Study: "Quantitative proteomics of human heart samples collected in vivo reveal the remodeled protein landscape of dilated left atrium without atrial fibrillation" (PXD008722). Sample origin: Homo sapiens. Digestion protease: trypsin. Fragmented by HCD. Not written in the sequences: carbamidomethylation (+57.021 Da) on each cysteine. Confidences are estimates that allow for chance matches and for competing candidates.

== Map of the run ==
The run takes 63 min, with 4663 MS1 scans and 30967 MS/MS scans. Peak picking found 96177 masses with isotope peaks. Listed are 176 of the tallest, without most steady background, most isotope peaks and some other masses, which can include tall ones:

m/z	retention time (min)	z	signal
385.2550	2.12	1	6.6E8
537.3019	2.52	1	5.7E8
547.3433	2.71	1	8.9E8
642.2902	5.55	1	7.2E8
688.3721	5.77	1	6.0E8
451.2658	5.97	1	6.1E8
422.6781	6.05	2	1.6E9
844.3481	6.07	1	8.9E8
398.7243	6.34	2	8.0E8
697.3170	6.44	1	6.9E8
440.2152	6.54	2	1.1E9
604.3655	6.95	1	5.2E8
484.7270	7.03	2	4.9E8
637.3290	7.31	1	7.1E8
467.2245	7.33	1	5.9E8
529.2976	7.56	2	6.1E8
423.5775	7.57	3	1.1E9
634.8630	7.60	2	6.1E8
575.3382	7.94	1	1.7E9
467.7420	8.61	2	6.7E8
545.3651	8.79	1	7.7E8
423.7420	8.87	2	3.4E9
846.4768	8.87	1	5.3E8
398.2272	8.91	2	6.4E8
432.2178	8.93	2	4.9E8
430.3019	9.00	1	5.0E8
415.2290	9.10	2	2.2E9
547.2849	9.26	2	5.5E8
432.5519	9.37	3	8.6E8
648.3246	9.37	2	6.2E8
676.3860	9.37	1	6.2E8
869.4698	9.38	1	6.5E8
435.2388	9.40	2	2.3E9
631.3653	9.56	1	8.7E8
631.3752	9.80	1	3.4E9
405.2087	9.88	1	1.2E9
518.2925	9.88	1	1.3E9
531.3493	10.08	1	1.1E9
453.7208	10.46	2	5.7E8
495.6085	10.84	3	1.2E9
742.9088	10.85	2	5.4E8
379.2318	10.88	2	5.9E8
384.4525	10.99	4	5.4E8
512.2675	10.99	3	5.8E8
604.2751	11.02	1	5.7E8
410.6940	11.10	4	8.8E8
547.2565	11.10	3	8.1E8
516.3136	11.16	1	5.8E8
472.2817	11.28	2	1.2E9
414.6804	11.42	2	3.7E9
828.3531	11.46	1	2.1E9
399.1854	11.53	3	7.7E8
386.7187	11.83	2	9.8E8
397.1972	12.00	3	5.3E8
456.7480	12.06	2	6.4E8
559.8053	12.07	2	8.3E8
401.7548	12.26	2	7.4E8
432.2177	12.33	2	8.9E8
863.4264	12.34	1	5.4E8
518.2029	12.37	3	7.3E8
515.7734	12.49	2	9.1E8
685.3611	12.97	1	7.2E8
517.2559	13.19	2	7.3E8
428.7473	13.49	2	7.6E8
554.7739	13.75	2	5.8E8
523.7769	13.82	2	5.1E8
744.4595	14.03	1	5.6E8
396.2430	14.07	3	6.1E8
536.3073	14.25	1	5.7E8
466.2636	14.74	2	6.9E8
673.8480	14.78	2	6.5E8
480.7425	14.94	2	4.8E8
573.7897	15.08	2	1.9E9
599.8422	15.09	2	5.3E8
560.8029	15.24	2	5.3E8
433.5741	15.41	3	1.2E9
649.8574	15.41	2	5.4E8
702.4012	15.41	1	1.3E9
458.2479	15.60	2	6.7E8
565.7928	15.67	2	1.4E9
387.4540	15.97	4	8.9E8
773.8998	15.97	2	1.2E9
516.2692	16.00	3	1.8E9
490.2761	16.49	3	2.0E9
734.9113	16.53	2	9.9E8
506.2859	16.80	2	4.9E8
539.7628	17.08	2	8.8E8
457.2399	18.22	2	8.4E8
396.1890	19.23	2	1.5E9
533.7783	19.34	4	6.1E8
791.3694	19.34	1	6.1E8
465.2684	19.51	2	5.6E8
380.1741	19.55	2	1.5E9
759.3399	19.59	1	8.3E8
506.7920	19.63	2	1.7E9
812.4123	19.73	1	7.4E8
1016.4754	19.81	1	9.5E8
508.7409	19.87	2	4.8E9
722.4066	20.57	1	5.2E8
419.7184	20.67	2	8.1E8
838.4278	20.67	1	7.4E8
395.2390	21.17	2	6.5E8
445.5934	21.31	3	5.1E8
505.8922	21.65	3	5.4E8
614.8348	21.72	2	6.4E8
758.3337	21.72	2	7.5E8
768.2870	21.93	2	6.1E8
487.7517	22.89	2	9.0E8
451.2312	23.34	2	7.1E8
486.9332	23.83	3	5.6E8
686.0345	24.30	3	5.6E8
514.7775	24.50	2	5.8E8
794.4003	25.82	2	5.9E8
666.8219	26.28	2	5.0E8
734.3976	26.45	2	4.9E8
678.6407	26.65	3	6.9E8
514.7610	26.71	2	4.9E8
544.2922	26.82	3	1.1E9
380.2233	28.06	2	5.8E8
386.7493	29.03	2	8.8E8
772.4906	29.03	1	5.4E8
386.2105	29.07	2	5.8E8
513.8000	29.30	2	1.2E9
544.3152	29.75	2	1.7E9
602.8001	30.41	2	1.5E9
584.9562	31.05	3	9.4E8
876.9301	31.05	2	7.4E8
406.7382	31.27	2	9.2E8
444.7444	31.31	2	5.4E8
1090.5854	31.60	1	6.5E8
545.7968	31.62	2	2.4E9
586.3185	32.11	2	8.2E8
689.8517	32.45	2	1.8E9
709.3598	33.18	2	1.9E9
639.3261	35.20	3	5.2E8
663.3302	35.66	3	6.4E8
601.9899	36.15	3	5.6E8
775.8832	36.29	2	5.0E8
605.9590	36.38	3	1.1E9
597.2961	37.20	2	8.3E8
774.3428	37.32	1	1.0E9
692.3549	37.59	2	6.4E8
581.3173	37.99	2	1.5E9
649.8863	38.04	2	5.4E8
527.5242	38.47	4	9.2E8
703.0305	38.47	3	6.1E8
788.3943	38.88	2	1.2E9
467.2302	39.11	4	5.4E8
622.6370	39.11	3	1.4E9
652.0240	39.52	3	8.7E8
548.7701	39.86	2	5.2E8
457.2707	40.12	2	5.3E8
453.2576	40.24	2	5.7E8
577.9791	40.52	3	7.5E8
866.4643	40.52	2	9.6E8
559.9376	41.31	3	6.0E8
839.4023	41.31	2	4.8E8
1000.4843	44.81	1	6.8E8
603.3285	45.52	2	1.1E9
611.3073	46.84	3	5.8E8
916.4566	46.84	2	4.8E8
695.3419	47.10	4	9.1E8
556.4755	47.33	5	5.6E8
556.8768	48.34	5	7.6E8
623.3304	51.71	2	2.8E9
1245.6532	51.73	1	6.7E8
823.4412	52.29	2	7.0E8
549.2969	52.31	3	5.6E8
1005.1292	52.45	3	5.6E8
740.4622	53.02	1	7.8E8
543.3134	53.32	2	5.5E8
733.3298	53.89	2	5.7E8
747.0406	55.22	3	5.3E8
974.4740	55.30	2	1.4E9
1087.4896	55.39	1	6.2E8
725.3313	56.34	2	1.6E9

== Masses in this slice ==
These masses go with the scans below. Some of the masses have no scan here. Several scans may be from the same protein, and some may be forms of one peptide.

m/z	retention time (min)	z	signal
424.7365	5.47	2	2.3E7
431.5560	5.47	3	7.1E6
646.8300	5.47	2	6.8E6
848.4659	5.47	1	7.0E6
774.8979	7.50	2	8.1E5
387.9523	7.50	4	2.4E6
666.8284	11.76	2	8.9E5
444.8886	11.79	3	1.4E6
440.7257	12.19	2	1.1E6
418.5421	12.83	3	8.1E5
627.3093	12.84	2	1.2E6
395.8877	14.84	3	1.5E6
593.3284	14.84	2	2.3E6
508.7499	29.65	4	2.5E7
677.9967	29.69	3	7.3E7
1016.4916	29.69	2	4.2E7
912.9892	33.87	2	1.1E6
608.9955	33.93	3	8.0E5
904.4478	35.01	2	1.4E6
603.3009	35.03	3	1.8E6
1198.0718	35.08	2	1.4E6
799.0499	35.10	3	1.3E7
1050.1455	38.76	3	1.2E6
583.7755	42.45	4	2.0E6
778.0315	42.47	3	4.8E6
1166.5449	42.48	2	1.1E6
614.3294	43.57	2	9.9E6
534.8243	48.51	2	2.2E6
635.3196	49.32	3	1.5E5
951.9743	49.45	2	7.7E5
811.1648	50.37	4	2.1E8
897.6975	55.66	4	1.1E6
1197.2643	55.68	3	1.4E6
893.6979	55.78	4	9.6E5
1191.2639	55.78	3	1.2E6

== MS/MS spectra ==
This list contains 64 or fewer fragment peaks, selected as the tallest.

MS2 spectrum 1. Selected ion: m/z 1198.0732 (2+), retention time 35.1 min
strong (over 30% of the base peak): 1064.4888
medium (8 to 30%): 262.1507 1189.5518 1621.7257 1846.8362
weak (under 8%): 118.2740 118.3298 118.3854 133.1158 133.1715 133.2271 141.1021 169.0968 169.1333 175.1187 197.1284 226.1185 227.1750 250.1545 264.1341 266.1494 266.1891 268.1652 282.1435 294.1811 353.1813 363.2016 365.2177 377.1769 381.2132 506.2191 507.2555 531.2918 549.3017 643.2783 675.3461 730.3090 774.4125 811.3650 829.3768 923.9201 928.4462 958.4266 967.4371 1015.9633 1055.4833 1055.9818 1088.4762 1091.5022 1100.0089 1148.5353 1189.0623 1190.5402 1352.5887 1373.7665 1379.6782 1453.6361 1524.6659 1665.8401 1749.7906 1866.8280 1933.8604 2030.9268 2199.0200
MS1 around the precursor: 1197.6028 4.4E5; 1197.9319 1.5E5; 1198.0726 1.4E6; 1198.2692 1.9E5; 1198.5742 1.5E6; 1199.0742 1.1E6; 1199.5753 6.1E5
What it could be:
1) VPAPPSPQPATYTCVVSHEDSR (99%)
Protein: Immunoglobulin delta heavy chain (P0DOX3) (or a close relative)
Peaks accounted for: 141.10 = int PA-CO, 169.10 = int PA, 169.13 = a2, 175.12 = y1, 197.13 = b2, 226.12 = int PQ, 250.15 = b3-H2O, 262.15 = y2, 264.13 = int PPS-H2O, 266.15 = int PAP, 268.17 = b3, 282.14 = int PPS, 353.18 = int APPS, 363.20 = int PAPP, 365.22 = b4, 377.18 = y3, 506.22 = y4, 507.26 = int PPSPQ, 531.29 = b6-H2O, 549.30 = b6, 643.28 = y5, 730.31 = y6, 774.41 = b8, 811.37 = y14²⁺, 829.38 = y7, 923.92 = y16²⁺, 928.45 = y8, 958.43 = y17-H2O²⁺, 967.44 = y17²⁺, 1015.96 = y18²⁺, 1055.48 = y19-H2O²⁺, 1055.98 = y19-NH3²⁺, 1064.49 = y19²⁺, 1088.48 = y9, 1091.50 = y20-NH3²⁺, 1100.01 = y20²⁺, 1148.54 = y21²⁺, 1189.06 = prec-H2O²⁺, 1189.55 = prec-NH3²⁺, 1352.59 = y11, 1453.64 = y12, 1524.67 = y13, 1621.73 = y14, 1665.84 = b16, 1749.79 = y15, 1846.84 = y16, 1933.86 = y17, 2030.93 = y18, 2199.02 = y20

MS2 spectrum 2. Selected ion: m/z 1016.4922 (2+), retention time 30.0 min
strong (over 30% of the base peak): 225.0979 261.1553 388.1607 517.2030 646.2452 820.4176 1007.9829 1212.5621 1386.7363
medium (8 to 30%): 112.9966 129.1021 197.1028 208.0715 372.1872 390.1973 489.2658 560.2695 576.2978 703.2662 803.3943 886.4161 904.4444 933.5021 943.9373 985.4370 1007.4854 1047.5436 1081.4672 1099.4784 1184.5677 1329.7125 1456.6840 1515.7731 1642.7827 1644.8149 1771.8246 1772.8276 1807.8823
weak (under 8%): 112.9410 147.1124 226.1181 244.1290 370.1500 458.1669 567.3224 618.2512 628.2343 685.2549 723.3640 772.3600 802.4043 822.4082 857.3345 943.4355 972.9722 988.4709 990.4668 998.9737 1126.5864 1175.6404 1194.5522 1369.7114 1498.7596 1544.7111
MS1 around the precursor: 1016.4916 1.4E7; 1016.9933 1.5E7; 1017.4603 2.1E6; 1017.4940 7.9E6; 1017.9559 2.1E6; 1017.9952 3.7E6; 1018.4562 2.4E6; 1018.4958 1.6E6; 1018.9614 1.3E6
What it could be:
1) SHYEEGPGKNLPFSVENK (99%)
Protein: Cytochrome c oxidase subunit 7C, mitochondrial (COX7C, P15954)
Peaks accounted for: 129.10 = y1-H2O, 147.11 = y1, 197.10 = a2, 225.10 = b2, 244.13 = y2-NH3, 261.16 = y2, 370.15 = b3-H2O, 372.19 = y3-H2O, 388.16 = b3, 390.20 = y3, 489.27 = y4, 517.20 = b4, 560.27 = int PFSVE, 576.30 = y5, 618.25 = a5, 628.23 = b5-H2O, 646.25 = b5, 685.25 = b6-H2O, 703.27 = b6, 723.36 = y6, 772.36 = b14²⁺, 802.40 = y7-H2O, 803.39 = y7-NH3, 820.42 = y7, 857.33 = b8, 886.42 = b16²⁺, 904.44 = y16²⁺, 933.50 = y8, 943.44 = b17²⁺, 943.94 = b17²⁺ M+1, 972.97 = y17²⁺, 985.44 = b9, 1007.49 = prec-H2O²⁺, 1007.98 = prec-NH3²⁺, 1047.54 = y9, 1081.47 = b10-H2O, 1099.48 = b10, 1175.64 = y10, 1184.57 = a11, 1194.55 = b11-H2O, 1212.56 = b11, 1329.71 = y12, 1369.71 = y13-NH3, 1386.74 = y13, 1456.68 = b13, 1498.76 = y14-NH3, 1515.77 = y14, 1642.78 = b15, 1644.81 = y15, 1771.82 = b16, 1772.83 = b16 M+1, 1807.88 = y16

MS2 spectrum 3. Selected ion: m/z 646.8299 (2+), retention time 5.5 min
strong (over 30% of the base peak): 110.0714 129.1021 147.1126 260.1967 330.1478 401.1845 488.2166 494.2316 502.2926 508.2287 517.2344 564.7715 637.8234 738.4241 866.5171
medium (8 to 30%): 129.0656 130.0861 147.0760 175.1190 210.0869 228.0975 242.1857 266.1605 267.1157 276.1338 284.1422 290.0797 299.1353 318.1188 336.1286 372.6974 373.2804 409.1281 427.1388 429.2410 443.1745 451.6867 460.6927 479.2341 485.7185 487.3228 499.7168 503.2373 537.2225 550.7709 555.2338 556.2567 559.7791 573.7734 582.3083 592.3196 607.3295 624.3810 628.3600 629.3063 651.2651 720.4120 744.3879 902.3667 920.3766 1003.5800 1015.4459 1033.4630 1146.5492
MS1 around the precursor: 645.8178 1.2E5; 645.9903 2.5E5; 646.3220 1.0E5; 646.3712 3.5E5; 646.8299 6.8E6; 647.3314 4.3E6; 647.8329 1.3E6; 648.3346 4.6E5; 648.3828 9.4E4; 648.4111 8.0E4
What it could be:
1) ECHKNHNILK (99%)
Protein: COX assembly mitochondrial protein 2 homolog (CMC2, Q9NRP2)
Peaks accounted for: 110.07 = imm H, 129.10 = y1-H2O, 130.09 = y1-NH3, 147.11 = y1, 242.19 = y2-H2O, 260.20 = y2, 266.16 = int HK, 290.08 = b2, 373.28 = y3, 409.13 = b3-H2O, 427.14 = b3, 451.69 = b7-H2O²⁺, 460.69 = b7²⁺, 479.23 = int NHNI, 487.32 = y4, 502.29 = y8²⁺, 508.23 = b8-H2O²⁺, 517.23 = b8²⁺, 537.22 = b4-H2O, 555.23 = b4, 564.77 = b9-H2O²⁺, 573.77 = b9²⁺, 582.31 = y9²⁺, 624.38 = y5, 637.82 = prec-H2O²⁺, 651.27 = b5-H2O, 738.42 = y6, 866.52 = y7, 902.37 = b7-H2O, 920.38 = b7, 1003.58 = y8, 1015.45 = b8-H2O, 1033.46 = b8, 1146.55 = b9

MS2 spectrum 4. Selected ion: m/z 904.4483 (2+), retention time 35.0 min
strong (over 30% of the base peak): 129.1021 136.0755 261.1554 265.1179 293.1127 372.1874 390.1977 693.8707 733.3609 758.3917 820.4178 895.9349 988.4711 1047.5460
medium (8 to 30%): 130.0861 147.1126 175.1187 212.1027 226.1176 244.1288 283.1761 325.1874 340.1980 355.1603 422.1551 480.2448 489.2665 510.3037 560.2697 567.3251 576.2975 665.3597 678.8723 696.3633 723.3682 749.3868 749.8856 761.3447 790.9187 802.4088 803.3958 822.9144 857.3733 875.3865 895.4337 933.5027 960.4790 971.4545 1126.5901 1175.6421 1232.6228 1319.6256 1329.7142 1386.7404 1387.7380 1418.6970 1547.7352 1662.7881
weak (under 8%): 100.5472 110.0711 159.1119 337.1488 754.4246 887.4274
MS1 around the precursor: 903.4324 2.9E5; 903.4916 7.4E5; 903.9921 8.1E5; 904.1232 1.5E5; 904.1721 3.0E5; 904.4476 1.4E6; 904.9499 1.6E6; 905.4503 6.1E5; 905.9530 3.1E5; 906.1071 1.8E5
Against scan 2, this peptide measures about 224.09 Da lighter. The peaks in common include that scan's y5, y6, y7, y8, y9, y10, y12 and y13. Shifted by that mass: scan 2's b4 to 293.11 (b2 here), b5 to 422.16 (b3 here), b9 to 761.34 (b7 here), b10 to 875.39 (b8 here), b11 to 988.47 (b9 here).
What it could be:
1) YEEGPGKNLPFSVENK (99%)
Protein: Cytochrome c oxidase subunit 7C, mitochondrial (COX7C, P15954)
Peaks accounted for: 129.10 = y1-H2O, 130.09 = y1-NH3, 136.08 = imm Y, 147.11 = y1, 212.10 = int GPG, 244.13 = y2-NH3, 261.16 = y2, 265.12 = a2, 283.18 = int PGK, 293.11 = b2, 325.19 = int NLP, 340.20 = int GPGK, 372.19 = y3-H2O, 390.20 = y3, 422.16 = b3, 489.27 = y4, 510.30 = int PGKNL, 560.27 = int PFSVE, 576.30 = y5, 665.36 = y12²⁺, 693.87 = y13²⁺, 723.37 = y6, 749.39 = y14-H2O²⁺, 749.89 = y14-NH3²⁺, 758.39 = y14²⁺, 761.34 = b7, 802.41 = y7-H2O, 803.40 = y7-NH3, 820.42 = y7, 822.91 = y15²⁺, 857.37 = b8-H2O, 875.39 = b8, 895.43 = prec-H2O²⁺, 895.93 = prec-NH3²⁺, 933.50 = y8, 960.48 = a9, 971.45 = b9-NH3, 988.47 = b9, 1047.55 = y9, 1175.64 = y10, 1319.63 = b12, 1329.71 = y12, 1386.74 = y13, 1387.74 = y13 M+1, 1418.70 = b13, 1547.74 = b14

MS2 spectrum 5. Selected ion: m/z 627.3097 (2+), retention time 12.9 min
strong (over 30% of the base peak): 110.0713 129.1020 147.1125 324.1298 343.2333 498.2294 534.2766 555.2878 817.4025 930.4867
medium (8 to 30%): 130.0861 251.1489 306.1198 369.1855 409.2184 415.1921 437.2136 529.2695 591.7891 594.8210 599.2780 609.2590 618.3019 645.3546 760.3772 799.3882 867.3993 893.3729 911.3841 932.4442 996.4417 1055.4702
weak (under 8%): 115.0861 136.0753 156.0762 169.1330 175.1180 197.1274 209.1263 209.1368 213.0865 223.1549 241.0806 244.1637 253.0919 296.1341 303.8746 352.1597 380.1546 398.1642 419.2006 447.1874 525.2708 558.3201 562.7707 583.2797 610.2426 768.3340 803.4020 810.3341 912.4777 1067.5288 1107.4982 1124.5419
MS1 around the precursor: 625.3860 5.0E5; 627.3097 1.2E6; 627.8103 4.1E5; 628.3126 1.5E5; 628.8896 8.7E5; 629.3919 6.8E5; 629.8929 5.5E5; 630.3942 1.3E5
What it could be:
1) AN(deam)HLGDSGGTPVK (99%)
Protein: TBC1 domain family member 1 (TBC1D1, Q86TI0)
Peaks accounted for: 110.07 = imm H, 129.10 = y1-H2O, 130.09 = y1-NH3, 147.11 = y1, 169.13 = int PV-CO, 197.13 = int PV, 223.15 = int HL-CO, 251.15 = int HL, 253.09 = int N(deam)H, 296.13 = a3, 306.12 = b3-H2O, 324.13 = b3, 343.23 = y3, 409.22 = a4, 419.20 = b4-H2O, 437.21 = b4, 447.19 = b10-H2O²⁺, 525.27 = y11-H2O²⁺, 534.28 = y11²⁺, 558.32 = y6, 583.28 = y12-NH3²⁺, 591.79 = y12²⁺, 609.26 = b6, 618.30 = prec-H2O²⁺, 645.35 = y7, 760.38 = y8, 799.39 = y9-H2O, 810.33 = b9, 817.40 = y9, 893.37 = b10-H2O, 911.38 = b10, 912.48 = y10-H2O, 930.49 = y10, 1107.50 = b12

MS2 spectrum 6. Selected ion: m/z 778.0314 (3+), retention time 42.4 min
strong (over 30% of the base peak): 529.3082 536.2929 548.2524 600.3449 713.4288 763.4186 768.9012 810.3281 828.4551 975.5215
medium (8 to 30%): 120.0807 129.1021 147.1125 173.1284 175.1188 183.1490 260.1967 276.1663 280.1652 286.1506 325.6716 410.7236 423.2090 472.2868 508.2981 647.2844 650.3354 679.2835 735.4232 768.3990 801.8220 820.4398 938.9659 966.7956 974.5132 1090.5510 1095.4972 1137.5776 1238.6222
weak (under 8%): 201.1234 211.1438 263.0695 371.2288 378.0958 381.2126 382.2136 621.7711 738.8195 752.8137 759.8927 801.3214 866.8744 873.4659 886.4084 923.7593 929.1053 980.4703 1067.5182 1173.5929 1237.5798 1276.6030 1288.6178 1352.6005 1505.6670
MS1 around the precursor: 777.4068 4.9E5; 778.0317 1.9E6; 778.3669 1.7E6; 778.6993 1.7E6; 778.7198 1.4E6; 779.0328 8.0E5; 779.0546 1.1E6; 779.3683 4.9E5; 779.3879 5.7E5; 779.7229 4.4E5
What it could be:
1) REHINLGCDM(ox)DFDIAGPSIR (99%)
Protein: Non-selective voltage-gated ion channel VDAC1 (VDAC1, P21796)
Peaks accounted for: 120.08 = imm F, 173.13 = int SI-CO, 175.12 = y1, 201.12 = int SI, 263.07 = int DM(ox), 286.15 = b2, 325.67 = b5²⁺, 378.10 = int DM(ox)D, 382.21 = b6²⁺, 410.72 = b7²⁺, 423.21 = b3, 472.29 = y4, 508.30 = a4, 529.31 = y5, 536.29 = b4, 548.25 = b9²⁺, 600.34 = y6, 621.77 = b10²⁺, 650.34 = b5, 679.28 = b11²⁺, 713.43 = y7, 735.42 = a6, 752.81 = b12²⁺, 763.42 = b6, 801.32 = b13-H2O²⁺, 801.82 = b13-NH3²⁺, 810.33 = b13²⁺, 820.44 = b7, 828.46 = y8, 866.87 = b14²⁺, 975.52 = y9, 980.47 = b8, 1090.55 = y10, 1095.50 = b9, 1173.59 = y11-CH4SO, 1237.58 = y11, 1288.62 = y12-CH4SO, 1352.60 = y12, 1505.67 = y14-CH4SO

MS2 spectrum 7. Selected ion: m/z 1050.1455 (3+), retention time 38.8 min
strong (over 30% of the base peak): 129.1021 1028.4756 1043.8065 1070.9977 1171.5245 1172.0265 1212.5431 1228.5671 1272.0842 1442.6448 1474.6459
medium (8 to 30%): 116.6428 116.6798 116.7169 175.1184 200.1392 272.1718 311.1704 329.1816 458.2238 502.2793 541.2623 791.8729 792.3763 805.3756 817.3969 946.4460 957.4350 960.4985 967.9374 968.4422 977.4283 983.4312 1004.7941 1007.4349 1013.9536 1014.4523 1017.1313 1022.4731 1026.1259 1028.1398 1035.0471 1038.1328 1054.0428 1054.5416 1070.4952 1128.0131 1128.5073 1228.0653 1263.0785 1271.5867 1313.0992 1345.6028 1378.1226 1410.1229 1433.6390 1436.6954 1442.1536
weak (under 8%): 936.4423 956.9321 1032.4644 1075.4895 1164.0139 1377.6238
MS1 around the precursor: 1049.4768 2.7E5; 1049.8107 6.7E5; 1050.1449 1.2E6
What it could be:
1) AKEEM(ox)SLSDLNSQDRVDHEEWEMVPR isolated at M+2 (98%)
Protein: Starch-binding domain-containing protein 1 (STBD1, O95210)
Peaks accounted for: 175.12 = y1, 200.14 = b2, 272.17 = y2, 311.17 = b3-H2O, 329.18 = b3, 458.22 = b4, 502.28 = y4, 541.26 = b5-CH4SO, 791.87 = y12²⁺, 792.38 = y12²⁺ M+1, 805.38 = b7, 817.40 = y6, 946.45 = y7, 956.93 = y15²⁺, 957.44 = y15²⁺ M+1, 967.94 = b17²⁺, 968.44 = b17²⁺ M+1, 1007.43 = b9, 1013.95 = y16²⁺, 1014.45 = y16²⁺ M+1, 1028.14 = prec-CH4SO³⁺, 1028.48 = prec-CH4SO³⁺ M+1, 1043.81 = prec-NH3³⁺, 1070.50 = y17²⁺, 1071.00 = y17²⁺ M+1, 1075.49 = y8, 1128.01 = y18²⁺, 1128.51 = y18²⁺ M+1, 1171.52 = y19²⁺, 1172.03 = y19²⁺ M+1, 1212.54 = y9, 1228.07 = y20²⁺, 1228.57 = y20²⁺ M+1, 1263.08 = y21-NH3²⁺, 1271.59 = y21²⁺, 1272.08 = y21²⁺ M+1

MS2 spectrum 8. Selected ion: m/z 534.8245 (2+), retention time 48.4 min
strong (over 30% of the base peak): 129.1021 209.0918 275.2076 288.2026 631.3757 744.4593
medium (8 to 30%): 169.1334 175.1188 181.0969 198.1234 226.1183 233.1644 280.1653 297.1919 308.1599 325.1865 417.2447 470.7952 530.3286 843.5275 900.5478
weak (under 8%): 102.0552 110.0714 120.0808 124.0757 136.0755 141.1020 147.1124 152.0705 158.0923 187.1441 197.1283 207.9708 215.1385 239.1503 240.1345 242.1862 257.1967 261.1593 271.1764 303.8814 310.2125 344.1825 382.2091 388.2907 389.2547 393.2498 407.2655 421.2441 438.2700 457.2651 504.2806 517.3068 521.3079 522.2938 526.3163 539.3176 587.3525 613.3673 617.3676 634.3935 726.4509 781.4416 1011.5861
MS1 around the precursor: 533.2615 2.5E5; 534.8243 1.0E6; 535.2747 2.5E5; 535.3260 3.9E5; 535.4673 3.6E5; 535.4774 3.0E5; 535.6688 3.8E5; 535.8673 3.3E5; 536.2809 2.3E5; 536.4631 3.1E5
What it could be:
1) QPVGGLGLSIK (75%)
Protein: Gamma-2-syntrophin (SNTG2, Q9NY99), if the peptide is right
Peaks accounted for: 129.10 = y1-H2O, 147.11 = y1, 198.12 = a2, 209.09 = b2-NH3, 226.12 = b2, 242.19 = y2-H2O, 297.19 = a3, 308.16 = b3-NH3, 325.19 = b3, 382.21 = b4, 470.80 = y10²⁺, 726.45 = y8-H2O, 744.46 = y8, 843.53 = y9

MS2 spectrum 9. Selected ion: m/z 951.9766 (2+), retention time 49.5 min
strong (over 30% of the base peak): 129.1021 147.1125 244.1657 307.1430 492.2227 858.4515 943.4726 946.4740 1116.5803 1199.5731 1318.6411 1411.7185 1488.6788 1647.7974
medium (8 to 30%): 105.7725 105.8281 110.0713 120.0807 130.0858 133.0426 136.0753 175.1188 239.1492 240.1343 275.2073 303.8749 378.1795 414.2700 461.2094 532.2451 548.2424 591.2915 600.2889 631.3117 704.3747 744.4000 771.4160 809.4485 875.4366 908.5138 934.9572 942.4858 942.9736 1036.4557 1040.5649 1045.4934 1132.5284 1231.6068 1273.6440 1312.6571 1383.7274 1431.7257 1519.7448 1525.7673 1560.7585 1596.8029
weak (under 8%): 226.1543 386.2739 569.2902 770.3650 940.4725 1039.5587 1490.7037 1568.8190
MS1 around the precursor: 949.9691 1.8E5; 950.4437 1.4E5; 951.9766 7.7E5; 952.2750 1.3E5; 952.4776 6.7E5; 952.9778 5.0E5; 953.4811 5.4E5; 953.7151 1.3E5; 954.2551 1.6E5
What it could be:
1) ARGMELLSPEDLVNACK (99%)
Protein: Vacuolar protein-sorting-associated protein 36 (VPS36, Q86VN1)
Peaks accounted for: 129.10 = y1-H2O, 130.09 = y1-NH3, 133.04 = imm C(cam), 147.11 = y1, 307.14 = y2, 378.18 = y3, 492.22 = y4, 591.29 = y5, 600.29 = b11²⁺, 704.37 = y6, 771.42 = b7, 858.45 = b8, 942.97 = prec-H2O²⁺, 1045.49 = y9, 1132.53 = y10, 1199.57 = b11, 1312.66 = b12, 1383.73 = a13, 1411.72 = b13, 1525.77 = b14, 1596.80 = b15

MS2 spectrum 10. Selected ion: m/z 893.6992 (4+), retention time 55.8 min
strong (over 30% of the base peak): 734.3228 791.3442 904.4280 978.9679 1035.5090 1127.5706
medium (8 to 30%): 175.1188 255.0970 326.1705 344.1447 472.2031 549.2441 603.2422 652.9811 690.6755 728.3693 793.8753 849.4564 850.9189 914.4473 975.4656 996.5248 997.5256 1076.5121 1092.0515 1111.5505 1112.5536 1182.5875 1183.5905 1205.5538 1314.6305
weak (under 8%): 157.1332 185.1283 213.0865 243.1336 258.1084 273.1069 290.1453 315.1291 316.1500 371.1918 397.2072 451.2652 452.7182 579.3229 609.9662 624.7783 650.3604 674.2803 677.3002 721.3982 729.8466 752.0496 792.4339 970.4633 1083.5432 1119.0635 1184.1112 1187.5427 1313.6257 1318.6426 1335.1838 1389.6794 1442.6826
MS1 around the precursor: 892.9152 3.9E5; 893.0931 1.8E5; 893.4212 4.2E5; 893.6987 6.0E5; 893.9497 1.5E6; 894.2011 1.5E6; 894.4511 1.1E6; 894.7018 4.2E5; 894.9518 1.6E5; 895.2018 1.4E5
What it could be:
1) MGATKEEREDTPIQLQELLALETALGGQCVDR (99%)
Protein: Telethonin (TCAP, O15273)
Peaks accounted for: 157.13 = int LA-CO, 175.12 = y1, 185.13 = int LA, 243.13 = int EL, 258.11 = int QE, 290.15 = y2, 371.19 = int LQE, 452.72 = y8²⁺, 549.24 = y4, 609.97 = b16³⁺, 624.78 = b11²⁺, 652.98 = b17³⁺, 677.30 = y5, 690.68 = b18³⁺, 728.37 = b19³⁺, 729.85 = b13²⁺, 734.32 = y6, 752.05 = b20³⁺, 791.34 = y7, 793.88 = b14²⁺, 904.43 = y8, 914.45 = b16²⁺, 970.46 = b17-NH3²⁺, 975.47 = y9, 978.97 = b17²⁺, 1035.51 = b18²⁺, 1076.51 = y10, 1083.54 = b19-NH3²⁺, 1092.05 = b19²⁺, 1119.06 = b20-NH3²⁺, 1127.57 = b20²⁺, 1184.11 = b21²⁺, 1187.54 = y11-H2O, 1205.55 = y11, 1318.64 = y12, 1335.18 = y24²⁺, 1389.68 = y13

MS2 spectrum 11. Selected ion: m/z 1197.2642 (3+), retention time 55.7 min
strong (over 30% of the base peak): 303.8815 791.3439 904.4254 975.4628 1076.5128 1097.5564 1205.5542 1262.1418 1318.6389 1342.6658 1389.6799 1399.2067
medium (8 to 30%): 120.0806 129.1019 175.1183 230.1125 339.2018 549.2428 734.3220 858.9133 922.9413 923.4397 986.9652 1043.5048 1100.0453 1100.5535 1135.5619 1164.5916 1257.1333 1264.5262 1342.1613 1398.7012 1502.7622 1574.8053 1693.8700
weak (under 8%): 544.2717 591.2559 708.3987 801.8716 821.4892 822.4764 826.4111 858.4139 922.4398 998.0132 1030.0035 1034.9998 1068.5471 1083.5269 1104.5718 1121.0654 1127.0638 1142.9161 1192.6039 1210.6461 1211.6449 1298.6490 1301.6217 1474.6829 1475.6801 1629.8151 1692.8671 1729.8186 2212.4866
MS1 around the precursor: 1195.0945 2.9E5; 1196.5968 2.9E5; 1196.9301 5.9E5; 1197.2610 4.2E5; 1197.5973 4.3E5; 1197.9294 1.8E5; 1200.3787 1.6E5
What it could be:
1) M(ox)GATKEEREDTPIQLQELLALETALGGQCVDR isolated at M+2 (90%)
2) MGATKEEREDTP(ox)IQLQELLALETALGGQCVDR isolated at M+2 (10%)
The fragments leave the site open.
Protein: Telethonin (TCAP, O15273)
Peaks accounted for, taking the likeliest candidate: 175.12 = y1, 230.11 = int GAT, 339.20 = int PIQ, 549.24 = y4, 734.32 = y6, 791.34 = y7, 801.87 = b14²⁺, 858.41 = b15²⁺, 858.91 = b15²⁺ M+1, 904.43 = y8, 922.44 = b16²⁺, 922.94 = b16²⁺ M+1, 923.44 = b16²⁺ M+2, 975.46 = y9, 986.97 = b17²⁺, 1035.00 = b18-NH3²⁺, 1043.50 = b18²⁺, 1076.51 = y10, 1100.05 = b19²⁺, 1100.55 = b19²⁺ M+1, 1127.06 = b20-NH3²⁺, 1135.56 = b20²⁺, 1205.55 = y11, 1262.14 = y23-NH3²⁺, 1298.65 = b23-NH3²⁺, 1301.62 = y12-NH3, 1318.64 = y12, 1342.67 = b24²⁺, 1389.68 = y13, 1399.21 = b25²⁺, 1474.68 = b13, 1475.68 = b13 M+1, 1502.76 = y14

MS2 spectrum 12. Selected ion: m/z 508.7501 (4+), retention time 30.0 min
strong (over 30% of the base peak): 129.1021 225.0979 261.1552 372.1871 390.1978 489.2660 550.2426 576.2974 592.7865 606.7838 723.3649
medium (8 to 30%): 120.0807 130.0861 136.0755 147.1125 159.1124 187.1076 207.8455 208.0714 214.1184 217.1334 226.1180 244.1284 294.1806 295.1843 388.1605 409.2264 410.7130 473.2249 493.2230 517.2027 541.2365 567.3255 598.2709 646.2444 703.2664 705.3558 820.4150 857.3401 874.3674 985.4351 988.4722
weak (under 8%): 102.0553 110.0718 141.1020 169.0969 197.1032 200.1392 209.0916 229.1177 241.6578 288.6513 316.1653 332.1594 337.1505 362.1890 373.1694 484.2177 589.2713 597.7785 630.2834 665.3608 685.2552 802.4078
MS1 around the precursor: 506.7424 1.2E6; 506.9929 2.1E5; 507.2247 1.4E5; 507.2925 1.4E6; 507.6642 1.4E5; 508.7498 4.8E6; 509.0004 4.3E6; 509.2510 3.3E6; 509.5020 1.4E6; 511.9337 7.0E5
The same neutral mass as scan 2, in a different charge state and at about the same time. The peaks in common include scan 2's b9, y1, y2, y3, y4, y5, y6 and y7.
What it could be:
1) SHYEEGPGKNLPFSVENK (99%)
Protein: Cytochrome c oxidase subunit 7C, mitochondrial (COX7C, P15954)
Peaks accounted for: 102.06 = imm E, 110.07 = imm H, 120.08 = imm F, 129.10 = y1-H2O, 130.09 = y1-NH3, 136.08 = imm Y, 147.11 = y1, 159.11 = int SV-CO, 169.10 = int SV-H2O, 187.11 = int SV, 197.10 = a2, 225.10 = b2, 229.12 = int VE, 244.13 = y2-NH3, 261.16 = y2, 288.65 = y5²⁺, 332.16 = int PFS, 362.19 = y6²⁺, 372.19 = y3-H2O, 373.17 = y3-NH3, 388.16 = b3, 390.20 = y3, 410.71 = y7²⁺, 484.22 = b9-H2O²⁺, 489.27 = y4, 493.22 = b9²⁺, 517.20 = b4, 541.24 = b10-H2O²⁺, 550.24 = b10²⁺, 576.30 = y5, 597.78 = b11-H2O²⁺, 598.27 = b11-NH3²⁺, 606.78 = b11²⁺, 646.24 = b5, 665.36 = y12²⁺, 685.26 = b6-H2O, 703.27 = b6, 705.36 = y6-H2O, 723.36 = y6, 802.41 = y7-H2O, 820.42 = y7, 857.34 = b8, 985.44 = b9

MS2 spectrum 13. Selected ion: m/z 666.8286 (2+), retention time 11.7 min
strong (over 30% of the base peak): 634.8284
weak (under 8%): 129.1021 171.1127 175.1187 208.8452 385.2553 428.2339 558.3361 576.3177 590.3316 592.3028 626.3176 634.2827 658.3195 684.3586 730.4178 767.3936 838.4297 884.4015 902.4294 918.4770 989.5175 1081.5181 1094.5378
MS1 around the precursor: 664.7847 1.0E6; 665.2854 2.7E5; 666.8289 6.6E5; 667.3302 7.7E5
What it could be:
1) VANEAM(ox)CRPIR (90%)
Protein: 5-oxoprolinase (OPLAH, O14841)
Peaks accounted for: 171.11 = b2, 175.12 = y1, 385.26 = y3, 634.83 = prec-CH4SO²⁺, 658.32 = prec-NH3²⁺, 684.36 = y5-NH3, 884.40 = b8-CH4SO, 902.43 = y7-NH3, 1094.54 = b10-CH4SO

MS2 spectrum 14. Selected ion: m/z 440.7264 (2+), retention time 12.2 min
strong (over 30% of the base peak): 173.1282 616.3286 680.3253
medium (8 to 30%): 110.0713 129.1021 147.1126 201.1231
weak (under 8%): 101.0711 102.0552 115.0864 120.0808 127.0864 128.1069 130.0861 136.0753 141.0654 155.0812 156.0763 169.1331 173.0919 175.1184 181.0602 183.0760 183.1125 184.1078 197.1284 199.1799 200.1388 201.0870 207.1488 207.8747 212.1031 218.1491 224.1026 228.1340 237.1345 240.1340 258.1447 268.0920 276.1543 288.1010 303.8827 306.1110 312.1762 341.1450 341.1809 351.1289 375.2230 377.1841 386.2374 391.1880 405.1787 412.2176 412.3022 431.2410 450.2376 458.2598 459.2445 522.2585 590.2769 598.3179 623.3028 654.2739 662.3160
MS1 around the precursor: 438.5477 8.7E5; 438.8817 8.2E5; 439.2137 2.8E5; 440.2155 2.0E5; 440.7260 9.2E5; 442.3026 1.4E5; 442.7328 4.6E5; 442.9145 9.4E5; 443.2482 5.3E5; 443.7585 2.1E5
What it could be:
1) SIGTM(ox)VEK (99%)
Protein: Mitochondrial intermediate peptidase (MIPEP, Q99797)
Peaks accounted for: 102.06 = imm E, 129.10 = y1-H2O, 130.09 = y1-NH3, 147.11 = y1, 173.13 = a2, 183.11 = b2-H2O, 201.12 = b2, 240.13 = b3-H2O, 258.14 = b3, 276.15 = y2, 288.10 = int GTM(ox)-H2O, 306.11 = int GTM(ox), 341.18 = b4-H2O, 375.22 = y3, 405.18 = int GTM(ox)V, 458.26 = y4-CH4SO, 522.26 = y4, 616.33 = y6-CH4SO, 623.30 = y5, 662.32 = y6-H2O, 680.33 = y6

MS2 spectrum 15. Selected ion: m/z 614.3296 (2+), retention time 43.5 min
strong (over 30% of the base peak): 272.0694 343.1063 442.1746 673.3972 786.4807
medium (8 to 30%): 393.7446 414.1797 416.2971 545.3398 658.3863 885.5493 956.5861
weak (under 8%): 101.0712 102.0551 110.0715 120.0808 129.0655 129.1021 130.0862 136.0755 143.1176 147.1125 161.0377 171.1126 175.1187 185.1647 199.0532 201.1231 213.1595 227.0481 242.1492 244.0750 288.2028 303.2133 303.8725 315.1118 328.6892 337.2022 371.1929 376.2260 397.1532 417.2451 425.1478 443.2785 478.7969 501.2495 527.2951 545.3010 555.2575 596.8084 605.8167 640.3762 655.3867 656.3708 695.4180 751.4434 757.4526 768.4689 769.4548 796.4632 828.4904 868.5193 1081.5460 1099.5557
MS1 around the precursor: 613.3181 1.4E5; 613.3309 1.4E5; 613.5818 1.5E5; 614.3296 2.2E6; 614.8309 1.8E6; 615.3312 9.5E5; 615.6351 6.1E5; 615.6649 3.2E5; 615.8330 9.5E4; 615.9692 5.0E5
What it could be:
1) CQ(-nh3)AVIQELRK (90%)
Protein: Cx9C motif-containing protein 4 (CMC4, P56277)
Peaks accounted for: 101.07 = imm Q, 102.06 = imm E, 129.10 = y1-H2O, 130.09 = y1-NH3, 143.12 = int AV-CO, 147.11 = y1, 171.11 = int AV, 185.16 = int VI-CO, 213.16 = int VI, 242.15 = int IQ, 244.08 = a2, 272.07 = b2, 303.21 = y2, 315.11 = a3, 328.69 = y5-NH3²⁺, 337.20 = y5²⁺, 343.11 = b3, 371.19 = int IQE, 393.74 = y6²⁺, 414.18 = a4, 416.30 = y3, 425.15 = b4-NH3, 442.17 = b4, 443.28 = y7²⁺, 478.80 = y8²⁺, 527.30 = int QELR, 545.34 = y4, 555.26 = b5, 605.82 = prec-NH3²⁺, 655.39 = y5-H2O, 656.37 = y5-NH3, 673.40 = y5, 768.47 = y6-H2O, 769.45 = y6-NH3, 786.48 = y6, 868.52 = y7-NH3, 885.55 = y7, 956.59 = y8, 1081.55 = b9

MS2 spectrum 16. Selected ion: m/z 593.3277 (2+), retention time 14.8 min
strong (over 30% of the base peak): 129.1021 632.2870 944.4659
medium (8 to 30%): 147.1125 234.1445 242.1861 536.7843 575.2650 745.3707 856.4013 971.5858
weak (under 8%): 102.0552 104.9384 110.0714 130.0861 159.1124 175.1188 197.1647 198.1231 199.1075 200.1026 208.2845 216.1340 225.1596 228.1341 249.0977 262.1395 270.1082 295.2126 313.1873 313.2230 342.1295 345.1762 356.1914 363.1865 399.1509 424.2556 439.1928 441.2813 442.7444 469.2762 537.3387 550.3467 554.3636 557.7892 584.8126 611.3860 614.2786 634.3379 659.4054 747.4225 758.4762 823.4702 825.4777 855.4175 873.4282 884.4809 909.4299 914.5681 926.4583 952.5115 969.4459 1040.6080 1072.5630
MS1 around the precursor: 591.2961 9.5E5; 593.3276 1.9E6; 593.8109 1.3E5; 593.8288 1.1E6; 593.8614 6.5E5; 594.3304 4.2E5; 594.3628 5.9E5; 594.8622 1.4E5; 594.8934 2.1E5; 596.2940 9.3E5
What it could be:
1) LKAQLGPDESK (99%)
Protein: Histidine--tRNA ligase, cytoplasmic (HARS1, P12081)
Peaks accounted for: 102.06 = imm E, 129.10 = y1-H2O, 130.09 = y1-NH3, 147.11 = y1, 200.10 = int AQ, 216.13 = y2-H2O, 225.16 = b2-NH3, 234.14 = y2, 242.19 = b2, 270.11 = int GPD, 295.21 = b3-H2O, 313.19 = int AQL, 313.22 = b3, 342.13 = int PDE, 345.18 = y3-H2O, 363.19 = y3, 399.15 = int GPDE, 424.26 = b4-NH3, 441.28 = b4, 536.78 = y10²⁺, 537.34 = b5-NH3, 554.36 = b5, 575.27 = y5, 584.81 = prec-NH3²⁺, 611.39 = b6, 614.28 = y6-H2O, 632.29 = y6, 745.37 = y7, 823.47 = b8, 855.42 = y8-H2O, 856.40 = y8-NH3, 873.43 = y8, 926.46 = y9-H2O, 944.47 = y9, 952.51 = b9, 1072.56 = y10
Likely also present: SKGGVVGIKVDK (2+, m/z 593.86): 262.14 = y2, 659.41 = y6, 758.48 = y7, 914.57 = y9, 971.59 = y10, 1040.61 = b11

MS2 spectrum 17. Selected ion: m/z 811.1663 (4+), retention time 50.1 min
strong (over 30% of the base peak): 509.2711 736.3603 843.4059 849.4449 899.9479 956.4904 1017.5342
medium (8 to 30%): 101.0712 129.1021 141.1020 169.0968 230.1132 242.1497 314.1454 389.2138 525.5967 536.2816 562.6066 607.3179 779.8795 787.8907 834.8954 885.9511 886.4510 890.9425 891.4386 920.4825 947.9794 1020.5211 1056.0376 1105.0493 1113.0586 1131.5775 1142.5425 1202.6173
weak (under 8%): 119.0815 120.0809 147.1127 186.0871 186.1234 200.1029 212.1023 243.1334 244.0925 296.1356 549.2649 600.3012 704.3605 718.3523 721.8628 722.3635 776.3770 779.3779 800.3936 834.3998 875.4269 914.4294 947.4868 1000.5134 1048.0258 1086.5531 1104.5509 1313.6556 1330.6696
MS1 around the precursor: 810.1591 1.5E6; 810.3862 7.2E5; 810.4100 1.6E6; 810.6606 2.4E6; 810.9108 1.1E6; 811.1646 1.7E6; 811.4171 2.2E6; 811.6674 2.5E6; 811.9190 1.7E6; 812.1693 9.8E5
What it could be: no confident match

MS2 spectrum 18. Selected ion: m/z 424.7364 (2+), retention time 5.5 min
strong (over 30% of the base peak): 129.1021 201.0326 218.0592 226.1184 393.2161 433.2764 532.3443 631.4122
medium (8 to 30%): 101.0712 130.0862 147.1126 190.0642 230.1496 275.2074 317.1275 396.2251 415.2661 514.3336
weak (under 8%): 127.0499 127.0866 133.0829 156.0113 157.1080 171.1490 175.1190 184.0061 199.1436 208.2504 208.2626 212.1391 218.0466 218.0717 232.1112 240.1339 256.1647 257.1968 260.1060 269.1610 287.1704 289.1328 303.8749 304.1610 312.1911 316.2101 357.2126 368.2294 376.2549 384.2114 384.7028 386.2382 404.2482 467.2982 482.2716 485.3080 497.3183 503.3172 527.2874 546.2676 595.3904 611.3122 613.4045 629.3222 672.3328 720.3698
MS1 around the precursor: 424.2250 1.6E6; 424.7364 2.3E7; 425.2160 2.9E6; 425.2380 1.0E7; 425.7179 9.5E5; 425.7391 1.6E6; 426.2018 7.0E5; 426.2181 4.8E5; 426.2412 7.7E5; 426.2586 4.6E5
What it could be:
1) GCVVGTKK (99%)
Protein: Large ribosomal subunit protein uL3 (RPL3, P39023)
Peaks accounted for: 129.10 = y1-H2O, 130.09 = y1-NH3, 147.11 = y1, 171.15 = int VV-CO, 190.06 = a2, 199.14 = int VV, 212.14 = int TK-H2O, 218.06 = b2, 230.15 = int TK, 232.11 = int CV-CO, 256.16 = int VVG, 257.20 = y2-H2O, 260.11 = int CV, 269.16 = int GTK-H2O, 275.21 = y2, 287.17 = int GTK, 289.13 = a3, 316.21 = y6²⁺, 317.13 = b3, 357.21 = int VVGT, 376.25 = y3, 386.24 = int VGTK, 396.23 = y7²⁺, 415.27 = y4-H2O, 433.28 = y4, 514.33 = y5-H2O, 532.34 = y5, 613.40 = y6-H2O, 631.41 = y6

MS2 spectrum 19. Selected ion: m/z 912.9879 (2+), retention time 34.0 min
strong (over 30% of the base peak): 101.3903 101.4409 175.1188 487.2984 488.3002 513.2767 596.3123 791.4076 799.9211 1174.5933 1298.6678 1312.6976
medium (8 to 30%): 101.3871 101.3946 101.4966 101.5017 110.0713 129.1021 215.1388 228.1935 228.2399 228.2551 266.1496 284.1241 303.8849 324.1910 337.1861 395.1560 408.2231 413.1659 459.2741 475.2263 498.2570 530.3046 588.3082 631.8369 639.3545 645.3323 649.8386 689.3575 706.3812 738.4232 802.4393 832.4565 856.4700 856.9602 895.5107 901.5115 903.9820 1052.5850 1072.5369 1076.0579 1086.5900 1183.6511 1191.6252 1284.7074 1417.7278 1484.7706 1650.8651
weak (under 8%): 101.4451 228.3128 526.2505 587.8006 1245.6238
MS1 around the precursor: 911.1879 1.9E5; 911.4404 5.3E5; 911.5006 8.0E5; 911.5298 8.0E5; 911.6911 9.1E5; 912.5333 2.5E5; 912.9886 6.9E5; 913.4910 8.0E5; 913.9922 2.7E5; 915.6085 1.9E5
What it could be:
1) (ac)-ALPPAAAPPAGAREPPGSR (90%)
Protein: Eukaryotic translation initiation factor 4E type 3 (EIF4E3, Q8N5X7)
Peaks accounted for: 175.12 = y1, 266.15 = int PPA, 324.19 = b3, 337.19 = int PPAA, 408.22 = int PPAAA, 513.28 = y5, 587.80 = y12-NH3²⁺, 596.31 = y12²⁺, 631.84 = y13²⁺, 791.41 = y17-NH3²⁺, 799.92 = y17²⁺, 856.47 = y18²⁺, 903.98 = prec-H2O²⁺, 1174.59 = y12-NH3, 1183.65 = b13, 1191.63 = y12, 1245.62 = y13-NH3, 1284.71 = a14, 1312.70 = b14, 1484.77 = y16-NH3, 1650.87 = b18

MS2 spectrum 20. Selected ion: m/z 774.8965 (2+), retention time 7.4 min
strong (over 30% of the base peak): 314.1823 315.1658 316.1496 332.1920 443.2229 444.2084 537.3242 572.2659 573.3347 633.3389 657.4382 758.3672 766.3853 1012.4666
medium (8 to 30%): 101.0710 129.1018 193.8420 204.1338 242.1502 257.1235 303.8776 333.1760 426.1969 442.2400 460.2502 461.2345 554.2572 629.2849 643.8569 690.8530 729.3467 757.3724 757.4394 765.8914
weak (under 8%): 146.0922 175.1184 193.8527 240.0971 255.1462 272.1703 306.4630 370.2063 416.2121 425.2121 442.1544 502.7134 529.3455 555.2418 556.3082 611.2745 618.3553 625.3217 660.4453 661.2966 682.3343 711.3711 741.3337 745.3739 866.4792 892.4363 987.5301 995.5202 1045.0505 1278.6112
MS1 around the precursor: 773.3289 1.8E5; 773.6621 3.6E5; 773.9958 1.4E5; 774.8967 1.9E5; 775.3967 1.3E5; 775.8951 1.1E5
What it could be:
1) APDNRETLDHKPR (98%)
Protein: Dolichyl-diphosphooligosaccharide--protein glycosyltransferase subunit STT3B (STT3B, Q8TCJ2)
Peaks accounted for: 175.12 = y1, 255.15 = y2-NH3, 272.17 = y2, 537.32 = y4, 554.26 = b5, 633.34 = y10²⁺, 682.33 = y11-NH3²⁺, 690.85 = y11²⁺, 765.89 = prec-H2O²⁺, 766.39 = prec-NH3²⁺, 866.48 = y7, 995.52 = y8, 1012.47 = b9

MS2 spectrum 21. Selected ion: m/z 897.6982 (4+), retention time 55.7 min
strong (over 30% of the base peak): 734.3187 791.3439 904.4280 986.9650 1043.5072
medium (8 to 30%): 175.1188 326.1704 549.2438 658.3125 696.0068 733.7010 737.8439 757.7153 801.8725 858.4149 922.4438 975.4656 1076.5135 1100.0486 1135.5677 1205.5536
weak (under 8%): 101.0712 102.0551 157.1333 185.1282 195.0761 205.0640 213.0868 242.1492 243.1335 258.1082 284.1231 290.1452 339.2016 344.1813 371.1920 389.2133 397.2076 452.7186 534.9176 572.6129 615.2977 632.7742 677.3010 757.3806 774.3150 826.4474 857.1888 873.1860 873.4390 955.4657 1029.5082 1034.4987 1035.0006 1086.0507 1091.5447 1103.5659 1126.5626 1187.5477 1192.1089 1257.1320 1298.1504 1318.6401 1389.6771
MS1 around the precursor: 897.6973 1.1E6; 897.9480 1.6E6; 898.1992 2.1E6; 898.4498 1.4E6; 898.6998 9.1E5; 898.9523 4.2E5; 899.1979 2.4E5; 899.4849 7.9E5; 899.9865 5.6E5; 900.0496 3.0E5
Relative to scan 10, the neutral mass is about 16.00 Da heavier. The peaks in common include scan 10's y7, y8, y8²⁺, y9, y10, y11, y12 and y13. Shifted by that mass, divided by the ion's charge: scan 10's b11²⁺ to 632.77, b13²⁺ to 737.84, b14²⁺ to 801.87, b16²⁺ to 922.44, b16³⁺ to 615.30.
What it could be:
1) M(ox)GATKEEREDTPIQLQELLALETALGGQCVDR (99%)
Protein: Telethonin (TCAP, O15273)
Peaks accounted for: 101.07 = imm Q, 102.06 = imm E, 157.13 = int LA-CO, 175.12 = y1, 185.13 = int LA, 205.06 = b2, 242.15 = int IQ, 243.13 = int EL, 258.11 = int QE, 290.15 = y2, 326.17 = int LET-H2O, 339.20 = int PIQ, 344.18 = int LET, 371.19 = int LQE, 389.21 = y3, 452.72 = y8²⁺, 534.92 = b14³⁺, 549.24 = y4, 572.61 = b15³⁺, 615.30 = b16³⁺, 632.77 = b11²⁺, 658.31 = b17³⁺, 677.30 = y5, 696.01 = b18³⁺, 733.70 = b19³⁺, 734.32 = y6, 737.84 = b13²⁺, 757.38 = b20³⁺, 757.72 = b20³⁺ M+1, 774.32 = y7-NH3, 791.34 = y7, 801.87 = b14²⁺, 858.41 = b15²⁺, 904.43 = y8, 922.44 = b16²⁺, 975.47 = y9, 986.97 = b17²⁺, 1034.50 = b18-H2O²⁺, 1035.00 = b18-NH3²⁺, 1043.51 = b18²⁺, 1076.51 = y10, 1091.54 = b19-NH3²⁺, 1100.05 = b19²⁺, 1126.56 = b20-H2O²⁺, 1135.57 = b20²⁺, 1187.55 = y11-H2O, 1192.11 = b21²⁺, 1205.55 = y11, 1298.15 = b23-H2O²⁺, 1318.64 = y12, 1389.68 = y13

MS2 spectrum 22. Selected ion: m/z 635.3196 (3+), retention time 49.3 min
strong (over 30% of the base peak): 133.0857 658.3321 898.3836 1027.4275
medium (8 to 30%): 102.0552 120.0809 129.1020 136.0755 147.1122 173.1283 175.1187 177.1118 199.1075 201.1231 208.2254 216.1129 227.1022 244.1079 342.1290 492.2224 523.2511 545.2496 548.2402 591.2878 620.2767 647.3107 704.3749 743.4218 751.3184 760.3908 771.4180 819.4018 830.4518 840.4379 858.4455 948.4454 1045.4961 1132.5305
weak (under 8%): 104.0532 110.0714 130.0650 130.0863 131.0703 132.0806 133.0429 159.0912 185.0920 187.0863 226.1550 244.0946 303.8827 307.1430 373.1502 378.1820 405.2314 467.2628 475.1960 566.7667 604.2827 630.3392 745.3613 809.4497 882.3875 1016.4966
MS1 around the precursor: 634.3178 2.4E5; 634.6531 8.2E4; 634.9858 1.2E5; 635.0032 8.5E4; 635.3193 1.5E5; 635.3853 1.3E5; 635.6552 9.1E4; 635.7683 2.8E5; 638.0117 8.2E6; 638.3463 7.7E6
What it could be:
1) ARGMELLSPEDLVNACK isolated at M+1 (99%)
Protein: Vacuolar protein-sorting-associated protein 36 (VPS36, Q86VN1)
Peaks accounted for: 102.06 = imm E, 104.05 = imm M, 129.10 = y1-H2O, 130.09 = y1-NH3, 133.04 = imm C(cam), 147.11 = y1, 307.14 = y2, 342.13 = int PED, 378.18 = y3, 475.20 = y4-NH3, 492.22 = y4, 523.25 = y9²⁺, 545.25 = b5, 566.77 = y10²⁺, 591.29 = y5, 630.34 = a6, 658.33 = b6, 704.37 = y6, 743.42 = a7, 771.42 = b7, 819.40 = y7, 830.45 = a8, 840.44 = b8-H2O, 858.45 = b8, 948.45 = y8, 1045.50 = y9, 1132.53 = y10

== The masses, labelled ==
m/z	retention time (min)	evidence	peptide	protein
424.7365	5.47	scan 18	GCVVGTKK	RPL3
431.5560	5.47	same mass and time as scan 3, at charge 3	ECHKNHNILK	CMC2
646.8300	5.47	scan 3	ECHKNHNILK	CMC2
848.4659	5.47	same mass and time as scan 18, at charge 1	GCVVGTKK	RPL3
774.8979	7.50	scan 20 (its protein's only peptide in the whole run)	APDNRETLDHKPR	STT3B (rests on one peptide)
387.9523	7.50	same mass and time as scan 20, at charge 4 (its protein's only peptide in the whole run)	APDNRETLDHKPR	STT3B (rests on one peptide)
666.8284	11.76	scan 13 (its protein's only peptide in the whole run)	VANEAM(ox)CRPIR	OPLAH (rests on one peptide)
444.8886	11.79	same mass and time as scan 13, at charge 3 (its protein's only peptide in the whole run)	VANEAM(ox)CRPIR	OPLAH (rests on one peptide)
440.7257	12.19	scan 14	SIGTM(ox)VEK	MIPEP
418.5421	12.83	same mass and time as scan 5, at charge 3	AN(deam)HLGDSGGTPVK	TBC1D1
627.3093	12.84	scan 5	AN(deam)HLGDSGGTPVK	TBC1D1
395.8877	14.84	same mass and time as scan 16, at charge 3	LKAQLGPDESK	HARS1
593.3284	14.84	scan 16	LKAQLGPDESK	HARS1
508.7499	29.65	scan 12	SHYEEGPGKNLPFSVENK	COX7C
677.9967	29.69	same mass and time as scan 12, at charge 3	SHYEEGPGKNLPFSVENK	COX7C
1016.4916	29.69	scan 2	SHYEEGPGKNLPFSVENK	COX7C
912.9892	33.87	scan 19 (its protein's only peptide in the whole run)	(ac)-ALPPAAAPPAGAREPPGSR	EIF4E3 (rests on one peptide)
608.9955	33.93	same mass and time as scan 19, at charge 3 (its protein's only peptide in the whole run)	(ac)-ALPPAAAPPAGAREPPGSR	EIF4E3 (rests on one peptide)
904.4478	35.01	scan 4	YEEGPGKNLPFSVENK	COX7C
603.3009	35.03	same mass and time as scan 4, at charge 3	YEEGPGKNLPFSVENK	COX7C
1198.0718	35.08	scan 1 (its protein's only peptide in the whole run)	VPAPPSPQPATYTCVVSHEDSR	Immunoglobulin delta heavy chain (P0DOX3) (or a close relative) (rests on one peptide)
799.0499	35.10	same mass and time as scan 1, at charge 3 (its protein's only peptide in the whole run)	VPAPPSPQPATYTCVVSHEDSR	Immunoglobulin delta heavy chain (P0DOX3) (or a close relative) (rests on one peptide)
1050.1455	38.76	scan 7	AKEEM(ox)SLSDLNSQDRVDHEEWEMVPR isolated at M+2	STBD1
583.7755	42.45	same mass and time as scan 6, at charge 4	REHINLGCDM(ox)DFDIAGPSIR	VDAC1
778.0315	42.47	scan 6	REHINLGCDM(ox)DFDIAGPSIR	VDAC1
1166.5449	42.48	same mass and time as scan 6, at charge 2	REHINLGCDM(ox)DFDIAGPSIR	VDAC1
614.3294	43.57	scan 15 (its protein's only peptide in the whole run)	CQ(-nh3)AVIQELRK	CMC4 (rests on one peptide)
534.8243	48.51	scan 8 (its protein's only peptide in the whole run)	QPVGGLGLSIK (uncertain)	SNTG2, if the peptide is right (rests on one peptide)
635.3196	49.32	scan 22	ARGMELLSPEDLVNACK isolated at M+1	VPS36
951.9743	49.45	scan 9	ARGMELLSPEDLVNACK	VPS36
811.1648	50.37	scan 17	unknown	-
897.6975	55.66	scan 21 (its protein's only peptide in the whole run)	M(ox)GATKEEREDTPIQLQELLALETALGGQCVDR	TCAP (rests on one peptide)
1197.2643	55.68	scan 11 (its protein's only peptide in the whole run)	M(ox)GATKEEREDTPIQLQELLALETALGGQCVDR isolated at M+2 (site uncertain)	TCAP (rests on one peptide)
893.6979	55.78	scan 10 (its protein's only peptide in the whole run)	MGATKEEREDTPIQLQELLALETALGGQCVDR	TCAP (rests on one peptide)
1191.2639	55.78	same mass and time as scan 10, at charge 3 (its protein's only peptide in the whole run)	MGATKEEREDTPIQLQELLALETALGGQCVDR	TCAP (rests on one peptide)

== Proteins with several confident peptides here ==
- Scans 2, 4 and 12: 2 peptides of Cytochrome c oxidase subunit 7C, mitochondrial (COX7C, P15954). These scans cover residues 17-34 of its 63 residues.